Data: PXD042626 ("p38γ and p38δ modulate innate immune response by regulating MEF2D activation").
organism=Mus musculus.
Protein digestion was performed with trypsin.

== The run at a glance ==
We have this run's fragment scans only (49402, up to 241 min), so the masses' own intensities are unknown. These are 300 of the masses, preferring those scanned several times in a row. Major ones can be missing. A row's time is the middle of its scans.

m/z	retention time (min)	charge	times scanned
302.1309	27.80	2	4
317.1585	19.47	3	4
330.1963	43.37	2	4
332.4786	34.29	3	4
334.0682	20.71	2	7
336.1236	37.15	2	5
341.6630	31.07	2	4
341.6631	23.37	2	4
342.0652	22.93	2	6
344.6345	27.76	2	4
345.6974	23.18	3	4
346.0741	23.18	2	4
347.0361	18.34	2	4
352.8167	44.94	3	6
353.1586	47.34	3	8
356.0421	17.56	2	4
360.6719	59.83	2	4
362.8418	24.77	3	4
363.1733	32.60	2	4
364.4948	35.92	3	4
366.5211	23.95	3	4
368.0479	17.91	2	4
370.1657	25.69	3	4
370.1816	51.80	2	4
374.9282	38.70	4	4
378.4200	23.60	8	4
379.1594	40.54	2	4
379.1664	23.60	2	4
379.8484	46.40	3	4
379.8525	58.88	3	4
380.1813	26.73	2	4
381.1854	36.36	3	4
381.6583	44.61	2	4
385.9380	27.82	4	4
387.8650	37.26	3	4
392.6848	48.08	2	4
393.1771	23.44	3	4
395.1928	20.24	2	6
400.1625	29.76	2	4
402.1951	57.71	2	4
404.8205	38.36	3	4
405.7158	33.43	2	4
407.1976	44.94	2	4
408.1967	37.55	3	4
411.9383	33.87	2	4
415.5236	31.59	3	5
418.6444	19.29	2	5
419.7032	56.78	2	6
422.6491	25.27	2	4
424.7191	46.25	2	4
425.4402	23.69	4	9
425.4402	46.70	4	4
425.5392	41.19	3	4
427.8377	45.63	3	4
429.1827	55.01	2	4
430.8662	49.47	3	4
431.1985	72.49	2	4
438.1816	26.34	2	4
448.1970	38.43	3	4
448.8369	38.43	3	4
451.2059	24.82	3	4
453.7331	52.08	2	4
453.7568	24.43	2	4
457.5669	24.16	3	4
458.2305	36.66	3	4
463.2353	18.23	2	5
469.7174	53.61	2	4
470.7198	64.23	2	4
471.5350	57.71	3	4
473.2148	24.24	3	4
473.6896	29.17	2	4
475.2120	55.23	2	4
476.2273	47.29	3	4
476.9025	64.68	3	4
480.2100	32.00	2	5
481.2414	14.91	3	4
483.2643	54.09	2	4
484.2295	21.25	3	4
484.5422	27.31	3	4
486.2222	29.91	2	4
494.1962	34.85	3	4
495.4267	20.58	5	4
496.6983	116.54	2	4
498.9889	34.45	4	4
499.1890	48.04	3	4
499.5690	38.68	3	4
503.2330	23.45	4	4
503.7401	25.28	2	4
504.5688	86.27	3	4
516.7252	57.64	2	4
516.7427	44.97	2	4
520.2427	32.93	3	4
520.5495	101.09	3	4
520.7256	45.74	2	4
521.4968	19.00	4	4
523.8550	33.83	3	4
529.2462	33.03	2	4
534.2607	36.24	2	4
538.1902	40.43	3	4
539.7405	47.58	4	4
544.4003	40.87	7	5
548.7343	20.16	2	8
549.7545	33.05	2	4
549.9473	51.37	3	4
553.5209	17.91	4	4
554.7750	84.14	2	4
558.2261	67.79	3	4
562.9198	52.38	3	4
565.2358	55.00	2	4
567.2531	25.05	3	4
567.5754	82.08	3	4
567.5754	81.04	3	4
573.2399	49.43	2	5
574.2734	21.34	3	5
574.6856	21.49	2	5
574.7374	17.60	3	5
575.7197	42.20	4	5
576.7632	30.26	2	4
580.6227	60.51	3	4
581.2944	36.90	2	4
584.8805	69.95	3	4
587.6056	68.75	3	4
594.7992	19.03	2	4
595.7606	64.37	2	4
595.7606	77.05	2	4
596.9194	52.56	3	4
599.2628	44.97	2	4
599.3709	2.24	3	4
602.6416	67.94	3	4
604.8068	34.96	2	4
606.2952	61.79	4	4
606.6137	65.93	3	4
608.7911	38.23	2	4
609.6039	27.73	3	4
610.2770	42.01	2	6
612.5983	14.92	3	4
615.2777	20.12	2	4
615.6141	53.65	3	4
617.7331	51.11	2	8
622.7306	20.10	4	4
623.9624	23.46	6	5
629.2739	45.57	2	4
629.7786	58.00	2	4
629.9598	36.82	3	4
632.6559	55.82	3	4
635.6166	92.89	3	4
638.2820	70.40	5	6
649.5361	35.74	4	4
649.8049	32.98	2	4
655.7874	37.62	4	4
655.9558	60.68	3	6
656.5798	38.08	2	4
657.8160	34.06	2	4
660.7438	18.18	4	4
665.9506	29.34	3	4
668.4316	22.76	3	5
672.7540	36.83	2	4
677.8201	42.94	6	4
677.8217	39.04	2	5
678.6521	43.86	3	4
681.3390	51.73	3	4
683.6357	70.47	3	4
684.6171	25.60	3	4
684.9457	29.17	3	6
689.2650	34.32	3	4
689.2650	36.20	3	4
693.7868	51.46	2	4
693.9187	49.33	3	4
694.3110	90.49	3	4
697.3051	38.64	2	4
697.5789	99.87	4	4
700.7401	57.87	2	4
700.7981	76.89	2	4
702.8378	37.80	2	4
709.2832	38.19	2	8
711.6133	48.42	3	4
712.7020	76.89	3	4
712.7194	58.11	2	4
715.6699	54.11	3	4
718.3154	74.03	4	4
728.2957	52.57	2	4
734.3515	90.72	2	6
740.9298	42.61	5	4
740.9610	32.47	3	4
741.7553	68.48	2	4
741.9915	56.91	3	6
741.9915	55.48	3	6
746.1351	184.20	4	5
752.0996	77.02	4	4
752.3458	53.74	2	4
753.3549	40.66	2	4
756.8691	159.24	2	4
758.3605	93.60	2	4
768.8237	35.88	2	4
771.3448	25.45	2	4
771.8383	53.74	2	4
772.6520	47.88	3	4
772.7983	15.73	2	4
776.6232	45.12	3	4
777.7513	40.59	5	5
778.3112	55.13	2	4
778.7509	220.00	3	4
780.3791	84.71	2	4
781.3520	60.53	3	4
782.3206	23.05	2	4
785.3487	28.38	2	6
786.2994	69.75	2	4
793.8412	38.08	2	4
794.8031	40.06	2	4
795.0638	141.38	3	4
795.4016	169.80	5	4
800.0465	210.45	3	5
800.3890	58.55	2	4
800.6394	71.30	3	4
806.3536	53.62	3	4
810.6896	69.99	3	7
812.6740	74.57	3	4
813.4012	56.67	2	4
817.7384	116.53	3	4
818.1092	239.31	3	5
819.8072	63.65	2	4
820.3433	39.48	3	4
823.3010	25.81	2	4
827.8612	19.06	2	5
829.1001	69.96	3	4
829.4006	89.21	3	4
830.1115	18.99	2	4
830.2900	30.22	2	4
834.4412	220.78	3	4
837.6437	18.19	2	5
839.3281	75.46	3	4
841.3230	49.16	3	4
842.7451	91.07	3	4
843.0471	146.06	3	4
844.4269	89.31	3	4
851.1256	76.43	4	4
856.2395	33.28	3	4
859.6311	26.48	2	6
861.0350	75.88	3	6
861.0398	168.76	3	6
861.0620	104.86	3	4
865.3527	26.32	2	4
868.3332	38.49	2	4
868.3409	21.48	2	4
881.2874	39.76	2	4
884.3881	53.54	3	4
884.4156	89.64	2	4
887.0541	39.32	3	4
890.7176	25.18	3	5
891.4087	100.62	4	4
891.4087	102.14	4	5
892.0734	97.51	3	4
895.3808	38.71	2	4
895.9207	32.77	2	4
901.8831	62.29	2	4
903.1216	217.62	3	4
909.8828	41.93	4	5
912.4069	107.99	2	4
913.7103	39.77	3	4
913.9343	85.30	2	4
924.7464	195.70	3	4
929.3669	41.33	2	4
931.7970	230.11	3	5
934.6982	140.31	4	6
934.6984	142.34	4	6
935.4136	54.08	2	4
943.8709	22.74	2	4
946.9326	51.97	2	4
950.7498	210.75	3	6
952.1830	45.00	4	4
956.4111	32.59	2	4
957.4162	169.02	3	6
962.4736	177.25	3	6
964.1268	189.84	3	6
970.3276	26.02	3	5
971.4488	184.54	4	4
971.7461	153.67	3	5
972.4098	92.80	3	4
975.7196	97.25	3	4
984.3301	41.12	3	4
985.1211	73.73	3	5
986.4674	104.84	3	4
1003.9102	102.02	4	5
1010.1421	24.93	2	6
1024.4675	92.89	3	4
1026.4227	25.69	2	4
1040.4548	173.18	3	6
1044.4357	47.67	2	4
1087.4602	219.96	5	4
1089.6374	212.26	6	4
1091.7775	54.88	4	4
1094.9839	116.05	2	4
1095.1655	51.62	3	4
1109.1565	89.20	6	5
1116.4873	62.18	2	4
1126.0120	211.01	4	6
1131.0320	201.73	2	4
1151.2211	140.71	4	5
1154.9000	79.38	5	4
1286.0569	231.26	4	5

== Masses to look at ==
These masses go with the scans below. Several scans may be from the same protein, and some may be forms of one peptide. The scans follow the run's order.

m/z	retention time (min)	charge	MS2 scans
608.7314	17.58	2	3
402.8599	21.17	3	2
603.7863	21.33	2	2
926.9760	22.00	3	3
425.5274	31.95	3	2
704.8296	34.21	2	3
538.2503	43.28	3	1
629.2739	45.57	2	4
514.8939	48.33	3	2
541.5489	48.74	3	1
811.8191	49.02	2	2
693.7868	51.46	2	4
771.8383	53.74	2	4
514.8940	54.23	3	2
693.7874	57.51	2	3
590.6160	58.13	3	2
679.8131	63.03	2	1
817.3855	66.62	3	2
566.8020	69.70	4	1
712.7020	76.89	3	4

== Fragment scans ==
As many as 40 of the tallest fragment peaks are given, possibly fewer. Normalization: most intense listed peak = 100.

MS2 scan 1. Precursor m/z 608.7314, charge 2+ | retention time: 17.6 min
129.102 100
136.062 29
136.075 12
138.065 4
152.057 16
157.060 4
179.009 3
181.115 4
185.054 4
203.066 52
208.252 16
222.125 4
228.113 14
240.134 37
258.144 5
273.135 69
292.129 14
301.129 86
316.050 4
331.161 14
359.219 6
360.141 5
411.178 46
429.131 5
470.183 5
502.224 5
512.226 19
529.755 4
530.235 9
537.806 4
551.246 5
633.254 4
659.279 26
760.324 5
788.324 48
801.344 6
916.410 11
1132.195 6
Top candidate: HYQTEEKS[Phospho]D
Posterior probability: 99%
From: General transcription factor IIF subunit 2 (Gtf2f2, Q8R0A0)
Ion assignments:
* 301.129 = b2
* 273.135 = a2
* 203.066 = y2-H3PO4
* 788.324 = b6
* 411.178 = b3-H2O
* 240.134 = internal EK-H2O
* 659.279 = b5
* 512.226 = b4-H2O
* 331.161 = y3-H3PO4
* 292.129 = internal YQ
* 136.075 = immonium Y
* 916.410 = b7
* 530.235 = b4
* 360.141 = internal TEE
* 760.324 = a6
* 429.131 = y3
* 258.144 = internal EK

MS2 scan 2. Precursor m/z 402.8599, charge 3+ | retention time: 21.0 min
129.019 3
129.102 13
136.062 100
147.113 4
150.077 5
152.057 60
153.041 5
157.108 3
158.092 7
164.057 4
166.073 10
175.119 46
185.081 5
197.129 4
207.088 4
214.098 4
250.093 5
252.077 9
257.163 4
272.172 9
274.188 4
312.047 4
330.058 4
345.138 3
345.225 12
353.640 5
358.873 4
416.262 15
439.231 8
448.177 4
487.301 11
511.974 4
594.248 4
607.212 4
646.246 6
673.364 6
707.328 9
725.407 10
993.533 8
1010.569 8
Top candidate: KS[Phospho]HTGEAAAVR
Posterior probability: 60%
Lower-ranked matches: KSHT[Phospho]GEAAAVR [35%]
The site of the modification is ambiguous.
From: Bcl-2-like protein 13 (Bcl2l13, P59017)
Ion assignments (top candidate):
* 175.119 = y1
* 416.262 = y4
* 345.225 = y3
* 487.301 = y5
* 158.092 = y1-NH3
* 673.364 = y7
* 274.188 = y2
* 257.163 = y2-NH3
* 157.108 = y1-H2O

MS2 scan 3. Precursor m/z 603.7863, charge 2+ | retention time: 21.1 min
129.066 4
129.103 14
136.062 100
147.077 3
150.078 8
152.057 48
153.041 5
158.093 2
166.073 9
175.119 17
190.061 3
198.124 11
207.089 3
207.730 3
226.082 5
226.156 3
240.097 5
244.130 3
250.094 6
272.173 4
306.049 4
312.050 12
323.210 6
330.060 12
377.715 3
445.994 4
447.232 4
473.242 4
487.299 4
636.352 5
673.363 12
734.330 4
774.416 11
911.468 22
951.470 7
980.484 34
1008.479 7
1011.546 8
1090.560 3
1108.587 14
Top candidate: KS[Phospho]HTGEAAAVR
Posterior probability: 98%
From: Bcl-2-like protein 13 (Bcl2l13, P59017)
Ion assignments:
* 980.484 = y10-H3PO4
* 911.468 = y9
* 175.119 = y1
* 673.363 = y7
* 774.416 = y8
* 198.124 = b2-H3PO4
* 447.232 = y9-H2O++
* 487.299 = y5
* 158.093 = y1-NH3

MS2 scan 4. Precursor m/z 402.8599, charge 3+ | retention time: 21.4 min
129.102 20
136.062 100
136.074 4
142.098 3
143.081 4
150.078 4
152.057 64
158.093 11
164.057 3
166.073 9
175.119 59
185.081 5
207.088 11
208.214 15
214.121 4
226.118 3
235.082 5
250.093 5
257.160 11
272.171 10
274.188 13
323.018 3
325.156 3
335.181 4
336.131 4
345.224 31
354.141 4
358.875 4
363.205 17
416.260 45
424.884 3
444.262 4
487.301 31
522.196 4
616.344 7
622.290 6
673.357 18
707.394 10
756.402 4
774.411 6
Same neutral mass as scan 3, in a different charge state and at about the same time. The peaks in common include scan 3's y1, y5, y7 and y8.
Top candidate: KS[Phospho]HTGEAAAVR
Posterior probability: 95%
Lower-ranked matches: KSHT[Phospho]GEAAAVR [5%]
The site of the modification is ambiguous.
From: Bcl-2-like protein 13 (Bcl2l13, P59017)
Ion assignments (top candidate):
* 175.119 = y1
* 416.260 = y4
* 487.301 = y5
* 345.224 = y3
* 673.357 = y7
* 274.188 = y2
* 257.160 = y2-NH3
* 158.093 = y1-NH3
* 616.344 = y6
* 774.411 = y8
* 622.290 = b6-H3PO4
* 756.402 = y8-H2O
* 214.121 = internal AAA
* 143.081 = internal AA
* 335.181 = b3-H3PO4

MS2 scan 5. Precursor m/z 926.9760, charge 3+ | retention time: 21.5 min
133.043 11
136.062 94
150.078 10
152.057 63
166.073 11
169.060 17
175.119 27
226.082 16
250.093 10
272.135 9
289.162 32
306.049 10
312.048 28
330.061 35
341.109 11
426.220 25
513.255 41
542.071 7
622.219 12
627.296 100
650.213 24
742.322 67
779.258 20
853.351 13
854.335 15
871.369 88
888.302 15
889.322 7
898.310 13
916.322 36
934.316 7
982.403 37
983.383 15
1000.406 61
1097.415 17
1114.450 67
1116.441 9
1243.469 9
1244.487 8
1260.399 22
Top candidate: GDDIAHHC[Carbamidomethyl]C[Carbamidomethyl]C[Carbamidomethyl]C[Carbamidomethyl]PC[Carbamidomethyl]C[Carbamidomethyl]SC[Carbamidomethyl]C[Carbamidomethyl]HC[Carbamidomethyl]PR
Posterior probability: 50%
From: Cysteine-rich tail protein 1 (Cysrt1, Q9D1E4), if the peptide is right
Ion assignments:
* 175.119 = y1
* 133.043 = immonium C(cam)
* 889.322 = y6

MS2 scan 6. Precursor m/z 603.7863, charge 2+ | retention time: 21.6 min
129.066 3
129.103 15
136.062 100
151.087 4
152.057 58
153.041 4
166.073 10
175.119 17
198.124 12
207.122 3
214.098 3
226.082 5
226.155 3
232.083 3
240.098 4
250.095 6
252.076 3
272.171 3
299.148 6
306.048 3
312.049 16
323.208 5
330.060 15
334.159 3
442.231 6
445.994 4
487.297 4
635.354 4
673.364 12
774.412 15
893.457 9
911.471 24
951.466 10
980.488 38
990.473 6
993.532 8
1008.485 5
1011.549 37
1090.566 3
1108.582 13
The same precursor as scan 3 and at about the same time. Shared peaks include scan 3's y1, y5, y7, y8 and y9.
Top candidate: KS[Phospho]HTGEAAAVR
Posterior probability: 99%
From: Bcl-2-like protein 13 (Bcl2l13, P59017)
Ion assignments:
* 980.488 = y10-H3PO4
* 911.471 = y9
* 175.119 = y1
* 774.412 = y8
* 198.124 = b2-H3PO4
* 673.364 = y7
* 893.457 = y9-H2O
* 487.297 = y5

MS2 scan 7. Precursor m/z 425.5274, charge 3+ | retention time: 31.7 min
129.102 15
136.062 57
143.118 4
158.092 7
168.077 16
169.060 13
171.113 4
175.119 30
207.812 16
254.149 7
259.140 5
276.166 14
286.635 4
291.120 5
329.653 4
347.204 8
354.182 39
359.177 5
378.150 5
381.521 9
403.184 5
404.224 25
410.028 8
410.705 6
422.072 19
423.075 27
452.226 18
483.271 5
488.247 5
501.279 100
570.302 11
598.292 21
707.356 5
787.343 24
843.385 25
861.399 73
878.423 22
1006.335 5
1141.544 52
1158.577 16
Top candidate: QGLGNHS[Phospho]PGATR
Posterior probability: 99%
From: Amyloid beta A4 precursor protein-binding family B member 1-interacting protein (Apbb1ip, Q8R5A3)
Ion assignments:
* 501.279 = y5
* 354.182 = y7-H3PO4++
* 175.119 = y1
* 404.224 = y4
* 878.423 = y9-H3PO4
* 452.226 = b5-H2O
* 168.077 = b2-H2O
* 276.166 = y2
* 169.060 = b2-NH3
* 570.302 = y6-H3PO4
* 347.204 = y3
* 158.092 = a2
* 483.271 = y5-H2O
* 259.140 = y2-NH3
* 707.356 = y7-H3PO4
* 171.113 = internal GL
* 143.118 = internal GL-CO

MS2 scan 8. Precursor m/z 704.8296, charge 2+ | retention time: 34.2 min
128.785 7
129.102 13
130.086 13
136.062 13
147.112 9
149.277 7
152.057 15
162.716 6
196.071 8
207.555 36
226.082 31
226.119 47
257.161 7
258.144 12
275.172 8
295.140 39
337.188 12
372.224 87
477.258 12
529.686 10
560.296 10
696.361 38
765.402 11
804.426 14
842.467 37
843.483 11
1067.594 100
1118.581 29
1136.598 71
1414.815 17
Top candidate: SSS[Phospho]PQDKNLPQK
Posterior probability: 40%
Lower-ranked matches: S[Phospho]SSPQDKNLPQK [35%]; SS[Phospho]SPQDKNLPQK [25%]
The site of the modification is ambiguous.
From: E3 ubiquitin-protein ligase MYCBP2 (Mycbp2, Q7TPH6)
Ion assignments (top candidate):
* 1067.594 = y9
* 372.224 = y3
* 1136.598 = y10-H3PO4
* 226.119 = internal PQ
* 842.467 = y7
* 130.086 = y1-NH3
* 129.102 = y1-H2O
* 477.258 = y8-NH3++
* 258.144 = y2-NH3
* 147.112 = y1
* 275.172 = y2
* 257.161 = y2-H2O

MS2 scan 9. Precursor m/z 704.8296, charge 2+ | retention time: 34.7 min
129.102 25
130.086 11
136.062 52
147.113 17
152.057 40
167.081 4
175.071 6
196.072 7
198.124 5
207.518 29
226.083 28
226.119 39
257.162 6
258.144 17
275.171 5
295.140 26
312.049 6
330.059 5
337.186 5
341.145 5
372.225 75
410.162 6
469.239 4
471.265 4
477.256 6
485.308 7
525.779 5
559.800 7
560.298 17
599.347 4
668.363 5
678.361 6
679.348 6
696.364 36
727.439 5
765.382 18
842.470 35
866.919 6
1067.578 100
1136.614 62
Top candidate: SSS[Phospho]PQDKNLPQK
Posterior probability: 85%
Lower-ranked matches: S[Phospho]SSPQDKNLPQK [10%]
The site of the modification is ambiguous.
From: E3 ubiquitin-protein ligase MYCBP2 (Mycbp2, Q7TPH6)
Ion assignments (top candidate):
* 1067.578 = y9
* 372.225 = y3
* 1136.614 = y10-H3PO4
* 226.119 = internal PQ
* 696.364 = internal PQDKNL
* 842.470 = y7
* 129.102 = y1-H2O
* 258.144 = y2-NH3
* 147.113 = y1
* 130.086 = y1-NH3
* 485.308 = y4
* 477.256 = y8-NH3++
* 257.162 = y2-H2O
* 175.071 = b2
* 727.439 = y6
* 525.779 = y9-NH3++
* 198.124 = internal PQ-CO
* 275.171 = y2
* 341.145 = b4-H3PO4
* 599.347 = y5
* 469.239 = internal PQDK

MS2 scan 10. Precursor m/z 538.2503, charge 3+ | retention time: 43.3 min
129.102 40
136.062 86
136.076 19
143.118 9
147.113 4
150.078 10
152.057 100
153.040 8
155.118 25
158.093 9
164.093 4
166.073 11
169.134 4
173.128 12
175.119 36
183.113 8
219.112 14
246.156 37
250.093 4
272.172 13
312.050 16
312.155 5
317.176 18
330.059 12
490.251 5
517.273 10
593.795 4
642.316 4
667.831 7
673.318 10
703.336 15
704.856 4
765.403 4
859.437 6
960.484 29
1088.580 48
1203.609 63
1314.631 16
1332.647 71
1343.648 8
Top candidate: S[Phospho]IEDKTRGEAAEAR
Posterior probability: 99%
From: A-kinase anchor protein 8 (Akap8, Q9DBR0)
Ion assignments:
* 1332.647 = y12
* 1203.609 = y11
* 1088.580 = y10
* 246.156 = y2
* 175.119 = y1
* 960.484 = y9
* 1314.631 = y12-H2O
* 703.336 = y7
* 517.273 = y5
* 158.093 = y1-NH3
* 183.113 = b2-H3PO4
* 859.437 = y8
* 312.155 = b3-H3PO4
* 593.795 = y11-NH3++

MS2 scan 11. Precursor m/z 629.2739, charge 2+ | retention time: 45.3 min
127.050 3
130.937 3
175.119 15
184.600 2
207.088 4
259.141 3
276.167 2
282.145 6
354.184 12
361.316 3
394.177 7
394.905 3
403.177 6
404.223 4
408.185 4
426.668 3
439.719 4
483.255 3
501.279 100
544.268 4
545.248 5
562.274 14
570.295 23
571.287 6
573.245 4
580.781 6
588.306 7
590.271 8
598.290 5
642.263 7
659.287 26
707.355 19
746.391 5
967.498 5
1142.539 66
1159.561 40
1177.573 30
Relative to scan 7, the neutral mass is about 17.03 Da lighter. Recurring here: that scan's y1, y2, y4 and y5.
Top candidate: [Gln->pyro-Glu]-QGLGNHS[Phospho]PGATR
Posterior probability: 99%
From: Amyloid beta A4 precursor protein-binding family B member 1-interacting protein (Apbb1ip, Q8R5A3)
Ion assignments:
* 501.279 = y5
* 659.287 = b7-H3PO4
* 570.295 = y6-H3PO4
* 707.355 = y7-H3PO4
* 175.119 = y1
* 562.274 = a6
* 354.184 = y7-H3PO4++
* 590.271 = b6
* 403.177 = y7++
* 282.145 = b3
* 545.248 = y10++
* 439.719 = y9-H3PO4++
* 404.223 = y4
* 573.245 = b6-NH3
* 259.141 = y2-NH3
* 276.167 = y2

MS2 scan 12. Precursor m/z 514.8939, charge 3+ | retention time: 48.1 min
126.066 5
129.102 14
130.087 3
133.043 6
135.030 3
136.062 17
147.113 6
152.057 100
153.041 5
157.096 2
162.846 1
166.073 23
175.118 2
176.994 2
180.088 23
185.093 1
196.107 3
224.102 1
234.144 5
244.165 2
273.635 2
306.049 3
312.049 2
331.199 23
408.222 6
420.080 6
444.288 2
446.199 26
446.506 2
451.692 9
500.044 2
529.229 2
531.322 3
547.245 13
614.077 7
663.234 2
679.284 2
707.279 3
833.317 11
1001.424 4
Top candidate: RSSDTC[Carbamidomethyl]GS[Phospho]PALPSK
Posterior probability: 99%
From: Amyloid beta A4 precursor protein-binding family B member 1-interacting protein (Apbb1ip, Q8R5A3)
Ion assignments:
* 446.199 = b4
* 331.199 = y3
* 129.102 = y1-H2O
* 547.245 = b5
* 833.317 = b8-H3PO4
* 133.043 = immonium C(cam)
* 147.113 = y1
* 234.144 = y2
* 1001.424 = b10-H3PO4
* 707.279 = b6
* 130.087 = y1-NH3
* 679.284 = a6
* 529.229 = b5-H2O
* 444.288 = y4
* 157.096 = y3-H2O++

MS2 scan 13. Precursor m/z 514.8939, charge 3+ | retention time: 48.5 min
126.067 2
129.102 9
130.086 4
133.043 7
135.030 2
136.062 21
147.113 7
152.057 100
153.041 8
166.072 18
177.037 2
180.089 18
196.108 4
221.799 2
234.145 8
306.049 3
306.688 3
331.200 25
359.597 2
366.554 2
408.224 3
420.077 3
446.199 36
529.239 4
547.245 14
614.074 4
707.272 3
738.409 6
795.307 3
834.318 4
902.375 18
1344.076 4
Same precursor as scan 12 and at about the same time. Recurring here: that scan's b4, b5, b6, y1, y2 and y3.
Top candidate: RSSDTC[Carbamidomethyl]GS[Phospho]PALPSK
Posterior probability: 99%
From: Amyloid beta A4 precursor protein-binding family B member 1-interacting protein (Apbb1ip, Q8R5A3)
Ion assignments:
* 446.199 = b4
* 331.200 = y3
* 547.245 = b5
* 129.102 = y1-H2O
* 234.145 = y2
* 147.113 = y1
* 133.043 = immonium C(cam)
* 738.409 = y8-H3PO4
* 529.239 = b5-H2O
* 130.086 = y1-NH3
* 306.688 = y6++
* 707.272 = b6

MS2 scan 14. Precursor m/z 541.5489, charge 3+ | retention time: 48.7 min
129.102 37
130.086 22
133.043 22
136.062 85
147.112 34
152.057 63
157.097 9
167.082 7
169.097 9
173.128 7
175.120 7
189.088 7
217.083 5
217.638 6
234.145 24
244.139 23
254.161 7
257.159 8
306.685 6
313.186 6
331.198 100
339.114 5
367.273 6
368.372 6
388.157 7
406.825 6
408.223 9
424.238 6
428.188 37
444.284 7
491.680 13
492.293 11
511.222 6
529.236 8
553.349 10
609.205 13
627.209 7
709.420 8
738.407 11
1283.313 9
Relative to scan 12, this peptide measures about 79.97 Da heavier. The peaks in common include scan 12's y1, y2, y3 and y4. Moved by the same mass: that scan's b5 to 627.209.
Top candidate: RSS[Phospho]DTC[Carbamidomethyl]GS[Phospho]PALPSK
Posterior probability: 90%
Lower-ranked matches: RS[Phospho]SDTC[Carbamidomethyl]GS[Phospho]PALPSK [5%]
The site of the modification is ambiguous.
From: Amyloid beta A4 precursor protein-binding family B member 1-interacting protein (Apbb1ip, Q8R5A3)
Ion assignments (top candidate):
* 331.198 = y3
* 129.102 = y1-H2O
* 428.188 = b4-H3PO4
* 147.112 = y1
* 234.145 = y2
* 244.139 = b2
* 130.086 = y1-NH3
* 133.043 = immonium C(cam)
* 609.205 = b5-H2O
* 738.407 = y8-H3PO4
* 157.097 = y3-H2O++
* 169.097 = internal PA
* 529.236 = b5-H3PO4
* 444.284 = y4
* 627.209 = b5
* 189.088 = internal DT-CO
* 313.186 = y3-H2O
* 306.685 = y6++
* 217.083 = internal DT

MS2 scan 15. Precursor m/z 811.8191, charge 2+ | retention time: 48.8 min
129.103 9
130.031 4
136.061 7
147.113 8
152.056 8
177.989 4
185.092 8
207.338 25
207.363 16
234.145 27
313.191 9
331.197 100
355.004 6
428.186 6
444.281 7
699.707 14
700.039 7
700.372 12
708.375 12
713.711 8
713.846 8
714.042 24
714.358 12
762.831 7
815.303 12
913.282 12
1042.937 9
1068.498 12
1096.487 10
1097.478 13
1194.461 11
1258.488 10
Top candidate: RS[Phospho]SDTC[Carbamidomethyl]GS[Phospho]PALPSK
Posterior probability: 40%
Lower-ranked matches: RSS[Phospho]DTC[Carbamidomethyl]GS[Phospho]PALPSK [35%]; RSSDT[Phospho]C[Carbamidomethyl]GS[Phospho]PALPSK [5%]
The site of the modification is ambiguous.
From: Amyloid beta A4 precursor protein-binding family B member 1-interacting protein (Apbb1ip, Q8R5A3), if the peptide is right
Ion assignments (top candidate):
* 331.197 = y3
* 234.145 = y2
* 1097.478 = y10
* 913.282 = b8-H3PO4
* 1194.461 = b11-H3PO4
* 129.103 = y1-H2O
* 313.191 = y3-H2O
* 185.092 = internal PS
* 147.113 = y1
* 762.831 = precursor-H3PO4++
* 444.281 = y4
* 428.186 = b4-H3PO4

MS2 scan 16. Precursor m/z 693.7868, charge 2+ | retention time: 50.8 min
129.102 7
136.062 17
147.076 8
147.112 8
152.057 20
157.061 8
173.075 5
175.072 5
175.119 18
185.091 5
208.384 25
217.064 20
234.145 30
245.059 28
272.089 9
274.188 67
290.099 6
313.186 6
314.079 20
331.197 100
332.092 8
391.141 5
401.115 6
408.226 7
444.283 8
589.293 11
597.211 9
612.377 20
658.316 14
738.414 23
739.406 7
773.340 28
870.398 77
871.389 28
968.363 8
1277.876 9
Against scan 12, the neutral mass is about 156.10 Da lighter. Shared peaks include scan 12's y1, y2, y3 and y4. Moved by the same mass: scan 12's b4 to 290.099 (b3 here), b5 to 391.141 (b4 here).
Top candidate: SSDTC[Carbamidomethyl]GS[Phospho]PALPSK
Posterior probability: 99%
From: Amyloid beta A4 precursor protein-binding family B member 1-interacting protein (Apbb1ip, Q8R5A3)
Ion assignments:
* 331.197 = y3
* 234.145 = y2
* 738.414 = y8-H3PO4
* 612.377 = y6
* 272.089 = b3-H2O
* 157.061 = b2-H2O
* 444.283 = y4
* 147.112 = y1
* 147.076 = a2
* 129.102 = y1-H2O
* 313.186 = y3-H2O
* 290.099 = b3
* 391.141 = b4
* 175.072 = b2

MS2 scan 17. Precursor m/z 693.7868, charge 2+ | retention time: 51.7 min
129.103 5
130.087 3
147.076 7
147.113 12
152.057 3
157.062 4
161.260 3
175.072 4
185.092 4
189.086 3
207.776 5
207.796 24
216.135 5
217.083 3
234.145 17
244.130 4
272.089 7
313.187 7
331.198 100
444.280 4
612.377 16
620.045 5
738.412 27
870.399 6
The same precursor as scan 16. Recurring here: scan 16's b2, y1, y2, y3, y4 and y6.
Top candidate: SSDTC[Carbamidomethyl]GS[Phospho]PALPSK
Posterior probability: 98%
From: Amyloid beta A4 precursor protein-binding family B member 1-interacting protein (Apbb1ip, Q8R5A3)
Ion assignments:
* 331.198 = y3
* 738.412 = y8-H3PO4
* 234.145 = y2
* 612.377 = y6
* 147.113 = y1
* 147.076 = a2
* 272.089 = b3-H2O
* 313.187 = y3-H2O
* 216.135 = y2-H2O
* 129.103 = y1-H2O
* 444.280 = y4
* 175.072 = b2
* 185.092 = internal PS
* 157.062 = b2-H2O
* 217.083 = internal DT
* 130.087 = y1-NH3
* 189.086 = internal DT-CO

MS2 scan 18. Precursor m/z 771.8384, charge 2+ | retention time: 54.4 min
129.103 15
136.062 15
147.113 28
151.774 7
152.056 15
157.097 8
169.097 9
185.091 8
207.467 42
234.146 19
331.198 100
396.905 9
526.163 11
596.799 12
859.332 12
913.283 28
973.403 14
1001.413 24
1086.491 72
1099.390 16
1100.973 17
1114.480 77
Top candidate: RS[Phospho]SDTC[Carbamidomethyl]GSPALPSK
Posterior probability: 45%
Lower-ranked matches: RSS[Phospho]DTC[Carbamidomethyl]GSPALPSK [30%]; RSSDTC[Carbamidomethyl]GS[Phospho]PALPSK [10%]; RSSDT[Phospho]C[Carbamidomethyl]GSPALPSK [5%]
The site of the modification is ambiguous.
From: Amyloid beta A4 precursor protein-binding family B member 1-interacting protein (Apbb1ip, Q8R5A3)
Ion assignments (top candidate):
* 331.198 = y3
* 147.113 = y1
* 913.283 = b8-H2O
* 1001.413 = b10-H3PO4
* 234.146 = y2
* 1099.390 = b10
* 129.103 = y1-H2O
* 526.163 = b4
* 169.097 = internal PA
* 185.091 = internal SP
* 157.097 = internal SP-CO

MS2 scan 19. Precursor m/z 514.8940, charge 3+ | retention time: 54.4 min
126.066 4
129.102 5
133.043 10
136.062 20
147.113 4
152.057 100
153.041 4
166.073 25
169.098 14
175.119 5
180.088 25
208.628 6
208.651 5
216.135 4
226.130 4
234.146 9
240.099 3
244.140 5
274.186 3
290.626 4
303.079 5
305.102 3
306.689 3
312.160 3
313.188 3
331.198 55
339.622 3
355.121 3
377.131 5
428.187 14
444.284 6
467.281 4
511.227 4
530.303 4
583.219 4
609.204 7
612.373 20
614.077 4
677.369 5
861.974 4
The same precursor as scan 12, but 6 min later. A modification may sit on another residue here, which would move the fragments between the two sites. Recurring here: scan 12's y1, y2, y3 and y4.
Top candidate: RSS[Phospho]DTC[Carbamidomethyl]GSPALPSK
Posterior probability: 65%
Lower-ranked matches: RS[Phospho]SDTC[Carbamidomethyl]GSPALPSK [25%]; RSSDTC[Carbamidomethyl]GS[Phospho]PALPSK [10%]
The site of the modification is ambiguous.
From: Amyloid beta A4 precursor protein-binding family B member 1-interacting protein (Apbb1ip, Q8R5A3)
Ion assignments (top candidate):
* 331.198 = y3
* 612.373 = y6
* 428.187 = b4-H3PO4
* 133.043 = immonium C(cam)
* 234.146 = y2
* 609.204 = b5-H2O
* 444.284 = y4
* 129.102 = y1-H2O
* 244.140 = b2
* 216.135 = y2-H2O
* 226.130 = b2-H2O
* 147.113 = y1
* 313.188 = y3-H2O
* 306.689 = y6++

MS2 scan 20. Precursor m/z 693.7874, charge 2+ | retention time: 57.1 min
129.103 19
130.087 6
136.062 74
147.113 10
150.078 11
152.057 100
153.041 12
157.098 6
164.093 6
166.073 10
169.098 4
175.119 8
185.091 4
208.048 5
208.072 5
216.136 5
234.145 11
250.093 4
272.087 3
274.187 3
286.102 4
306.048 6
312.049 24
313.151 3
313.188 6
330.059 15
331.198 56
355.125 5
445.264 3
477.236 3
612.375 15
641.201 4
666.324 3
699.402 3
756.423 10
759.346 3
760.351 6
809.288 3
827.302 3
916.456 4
Same precursor as scan 16, but 6 min later. A modification may sit on another residue here, which would move the fragments between the two sites. The peaks in common include scan 16's y1, y2, y3 and y6.
Top candidate: SSDT[Phospho]C[Carbamidomethyl]GSPALPSK
Posterior probability: 50%
Lower-ranked matches: S[Phospho]SDTC[Carbamidomethyl]GSPALPSK [25%]; SS[Phospho]DTC[Carbamidomethyl]GSPALPSK [25%]
The site of the modification is ambiguous.
From: Amyloid beta A4 precursor protein-binding family B member 1-interacting protein (Apbb1ip, Q8R5A3)
Ion assignments (top candidate):
* 331.198 = y3
* 129.103 = y1-H2O
* 612.375 = y6
* 234.145 = y2
* 756.423 = y8
* 147.113 = y1
* 313.188 = y3-H2O
* 130.087 = y1-NH3
* 216.136 = y2-H2O
* 916.456 = y9
* 313.151 = internal GSPA
* 699.402 = y7
* 272.087 = b3-H2O

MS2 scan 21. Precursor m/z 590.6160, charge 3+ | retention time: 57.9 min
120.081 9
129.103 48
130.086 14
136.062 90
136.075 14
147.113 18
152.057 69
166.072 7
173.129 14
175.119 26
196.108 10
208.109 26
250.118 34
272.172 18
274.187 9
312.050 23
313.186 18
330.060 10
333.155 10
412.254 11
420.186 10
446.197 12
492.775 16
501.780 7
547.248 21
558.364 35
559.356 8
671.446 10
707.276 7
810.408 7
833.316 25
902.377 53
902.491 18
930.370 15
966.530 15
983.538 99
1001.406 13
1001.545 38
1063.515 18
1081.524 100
Relative to scan 12, this peptide measures about 227.17 Da heavier. The peaks in common include that scan's b4, b5, b6 and y1. Shifted by that mass: that scan's y3 to 558.364 (y5 here), y4 to 671.446 (y6 here).
Top candidate: RSSDTC[Carbamidomethyl]GS[Phospho]PALPSKVK
Posterior probability: 99%
From: Amyloid beta A4 precursor protein-binding family B member 1-interacting protein (Apbb1ip, Q8R5A3)
Ion assignments:
* 129.103 = y1-H2O
* 558.364 = y5
* 833.316 = b8-H3PO4
* 547.248 = b5
* 147.113 = y1
* 930.370 = b9-H3PO4
* 130.086 = y1-NH3
* 1001.406 = b10-H3PO4
* 446.197 = b4
* 671.446 = y6
* 707.276 = b6

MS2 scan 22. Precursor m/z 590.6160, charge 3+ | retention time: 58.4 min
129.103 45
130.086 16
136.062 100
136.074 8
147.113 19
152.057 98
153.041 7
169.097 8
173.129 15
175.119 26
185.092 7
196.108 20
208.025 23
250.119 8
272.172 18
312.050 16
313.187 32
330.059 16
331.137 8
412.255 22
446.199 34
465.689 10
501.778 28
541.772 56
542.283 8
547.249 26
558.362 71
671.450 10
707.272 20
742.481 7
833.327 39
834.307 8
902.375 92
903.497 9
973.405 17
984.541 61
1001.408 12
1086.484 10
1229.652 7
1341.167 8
Same precursor as scan 21 and at about the same time. Recurring here: scan 21's b4, b5, b6, y1, y5 and y6.
Top candidate: RSSDTC[Carbamidomethyl]GS[Phospho]PALPSKVK
Posterior probability: 99%
From: Amyloid beta A4 precursor protein-binding family B member 1-interacting protein (Apbb1ip, Q8R5A3)
Ion assignments:
* 558.362 = y5
* 129.103 = y1-H2O
* 833.327 = b8-H3PO4
* 446.199 = b4
* 313.187 = internal PSK
* 547.249 = b5
* 412.255 = internal PSKV
* 707.272 = b6
* 147.113 = y1
* 130.086 = y1-NH3
* 1001.408 = b10-H3PO4
* 671.450 = y6
* 465.689 = b9-H3PO4++
* 742.481 = y7

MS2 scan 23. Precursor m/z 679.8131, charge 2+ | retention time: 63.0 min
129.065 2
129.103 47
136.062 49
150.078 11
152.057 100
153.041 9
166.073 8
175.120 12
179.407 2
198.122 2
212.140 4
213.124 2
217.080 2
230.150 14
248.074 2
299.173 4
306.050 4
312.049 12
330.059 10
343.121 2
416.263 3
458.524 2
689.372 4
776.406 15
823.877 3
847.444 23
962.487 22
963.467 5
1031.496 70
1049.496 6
Top candidate: TKS[Phospho]DASC[Carbamidomethyl]IIQR
Posterior probability: 98%
From: Ras association domain-containing protein 4 (Rassf4, Q8CB96)
Ion assignments:
* 1031.496 = y9-H3PO4
* 847.444 = y7
* 962.487 = y8
* 776.406 = y6
* 230.150 = b2
* 175.120 = y1
* 689.372 = y5
* 212.140 = b2-H2O
* 299.173 = b3-H3PO4
* 416.263 = y3
* 213.124 = b2-NH3

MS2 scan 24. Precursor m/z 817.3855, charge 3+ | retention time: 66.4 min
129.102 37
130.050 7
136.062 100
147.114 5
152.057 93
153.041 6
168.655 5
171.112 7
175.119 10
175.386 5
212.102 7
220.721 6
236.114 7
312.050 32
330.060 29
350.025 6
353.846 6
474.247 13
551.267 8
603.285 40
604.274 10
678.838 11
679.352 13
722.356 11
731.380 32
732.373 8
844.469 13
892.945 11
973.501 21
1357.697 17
Top candidate: LGTGGGGS[Phospho]PDKSPSAQELKEQGNR
Posterior probability: 40%
Lower-ranked matches: LGTGGGGSPDKS[Phospho]PSAQELKEQGNR [35%]; LGT[Phospho]GGGGSPDKSPSAQELKEQGNR [10%]; LGTGGGGSPDKSPS[Phospho]AQELKEQGNR [5%]
The site of the modification is ambiguous.
From: E3 ubiquitin-protein ligase CHIP (Stub1, Q9WUD1)
Ion assignments (top candidate):
* 603.285 = y5
* 731.380 = y6
* 973.501 = y8
* 844.469 = y7
* 474.247 = y4
* 722.356 = y13++
* 678.838 = y12++
* 175.119 = y1
* 171.112 = b2

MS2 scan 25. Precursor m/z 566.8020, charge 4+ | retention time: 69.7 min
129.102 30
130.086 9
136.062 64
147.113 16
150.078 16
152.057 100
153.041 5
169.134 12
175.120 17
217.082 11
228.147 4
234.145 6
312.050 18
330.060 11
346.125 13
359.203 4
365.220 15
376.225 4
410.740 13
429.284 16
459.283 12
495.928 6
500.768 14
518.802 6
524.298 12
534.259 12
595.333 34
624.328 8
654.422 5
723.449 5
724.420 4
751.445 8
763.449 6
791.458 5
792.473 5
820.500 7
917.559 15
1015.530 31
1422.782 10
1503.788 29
Top candidate: ARPAQAPVSEELPPS[Phospho]PKPGKK
Posterior probability: 99%
From: WASH complex subunit 2 (Washc2, Q6PGL7)
Ion assignments:
* 595.333 = b6
* 1015.530 = y9
* 129.102 = y1-H2O
* 147.113 = y1
* 429.284 = y4
* 917.559 = y9-H3PO4
* 346.125 = internal SEE
* 524.298 = b5
* 459.283 = y9-H3PO4++
* 130.086 = y1-NH3
* 820.500 = y8-H3PO4
* 723.449 = y7-H3PO4
* 654.422 = y6
* 791.458 = b8
* 228.147 = b2

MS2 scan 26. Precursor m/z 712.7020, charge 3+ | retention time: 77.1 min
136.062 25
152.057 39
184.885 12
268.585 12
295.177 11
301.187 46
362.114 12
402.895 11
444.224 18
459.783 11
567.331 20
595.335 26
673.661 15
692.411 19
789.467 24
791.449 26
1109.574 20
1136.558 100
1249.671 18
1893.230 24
Relative to scan 25, this peptide measures about 128.09 Da lighter. The peaks in common include that scan's b6 and b8. Shifted by that mass: that scan's y4 to 301.187 (y3 here).
Top candidate: ARPAQAPVSEELPPS[Phospho]PKPGK
Posterior probability: 90%
From: WASH complex subunit 2 (Washc2, Q6PGL7)
Ion assignments:
* 1136.558 = b11
* 301.187 = y3
* 791.449 = b8
* 595.335 = b6
* 789.467 = y8-H3PO4
* 692.411 = y7-H3PO4
* 444.224 = y8++
* 1249.671 = b12
* 362.114 = internal PPS[Phospho]

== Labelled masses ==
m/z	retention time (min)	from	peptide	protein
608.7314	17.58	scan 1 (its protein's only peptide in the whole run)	HYQTEEKS[Phospho]D	Gtf2f2 (rests on one peptide)
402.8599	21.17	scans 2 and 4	KS[Phospho]HTGEAAAVR (site uncertain)	Bcl2l13
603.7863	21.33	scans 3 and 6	KS[Phospho]HTGEAAAVR	Bcl2l13
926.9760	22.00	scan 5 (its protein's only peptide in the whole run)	GDDIAHHC[Carbamidomethyl]C[Carbamidomethyl]C[Carbamidomethyl]C[Carbamidomethyl]PC[Carbamidomethyl]C[Carbamidomethyl]SC[Carbamidomethyl]C[Carbamidomethyl]HC[Carbamidomethyl]PR (uncertain)	Cysrt1, if the peptide is right (rests on one peptide)
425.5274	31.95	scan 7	QGLGNHS[Phospho]PGATR	Apbb1ip
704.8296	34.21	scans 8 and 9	SSS[Phospho]PQDKNLPQK (site uncertain)	Mycbp2
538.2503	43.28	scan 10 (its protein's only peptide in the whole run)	S[Phospho]IEDKTRGEAAEAR	Akap8 (rests on one peptide)
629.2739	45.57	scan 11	[Gln->pyro-Glu]-QGLGNHS[Phospho]PGATR	Apbb1ip
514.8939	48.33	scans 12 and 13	RSSDTC[Carbamidomethyl]GS[Phospho]PALPSK	Apbb1ip
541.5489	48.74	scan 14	RSS[Phospho]DTC[Carbamidomethyl]GS[Phospho]PALPSK (site uncertain)	Apbb1ip
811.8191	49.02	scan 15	RS[Phospho]SDTC[Carbamidomethyl]GS[Phospho]PALPSK (only a guess)	Apbb1ip, if the peptide is right
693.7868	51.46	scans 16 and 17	SSDTC[Carbamidomethyl]GS[Phospho]PALPSK	Apbb1ip
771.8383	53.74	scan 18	RS[Phospho]SDTC[Carbamidomethyl]GSPALPSK (site uncertain)	Apbb1ip
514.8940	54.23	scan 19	RSS[Phospho]DTC[Carbamidomethyl]GSPALPSK (site uncertain)	Apbb1ip
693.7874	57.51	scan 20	SSDT[Phospho]C[Carbamidomethyl]GSPALPSK (site uncertain)	Apbb1ip
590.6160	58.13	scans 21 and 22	RSSDTC[Carbamidomethyl]GS[Phospho]PALPSKVK	Apbb1ip
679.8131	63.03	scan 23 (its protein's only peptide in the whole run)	TKS[Phospho]DASC[Carbamidomethyl]IIQR	Rassf4 (rests on one peptide)
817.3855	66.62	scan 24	LGTGGGGS[Phospho]PDKSPSAQELKEQGNR (site uncertain)	Stub1
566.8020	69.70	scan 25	ARPAQAPVSEELPPS[Phospho]PKPGKK	Washc2
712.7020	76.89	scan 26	ARPAQAPVSEELPPS[Phospho]PKPGK	Washc2

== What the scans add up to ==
- Scans 7, 11, 12, 13, 14, 16, 17, 18, 19, 20, 21 and 22: 4 peptides of Amyloid beta A4 precursor protein-binding family B member 1-interacting protein (Apbb1ip, Q8R5A3). These scans cover residues 501-512 and 530-545 of its 670 residues. Scan 15 may belong here too.
- Scans 25 and 26: 2 peptides of WASH complex subunit 2 (Washc2, Q6PGL7). These scans cover residues 374-394 of its 1334 residues.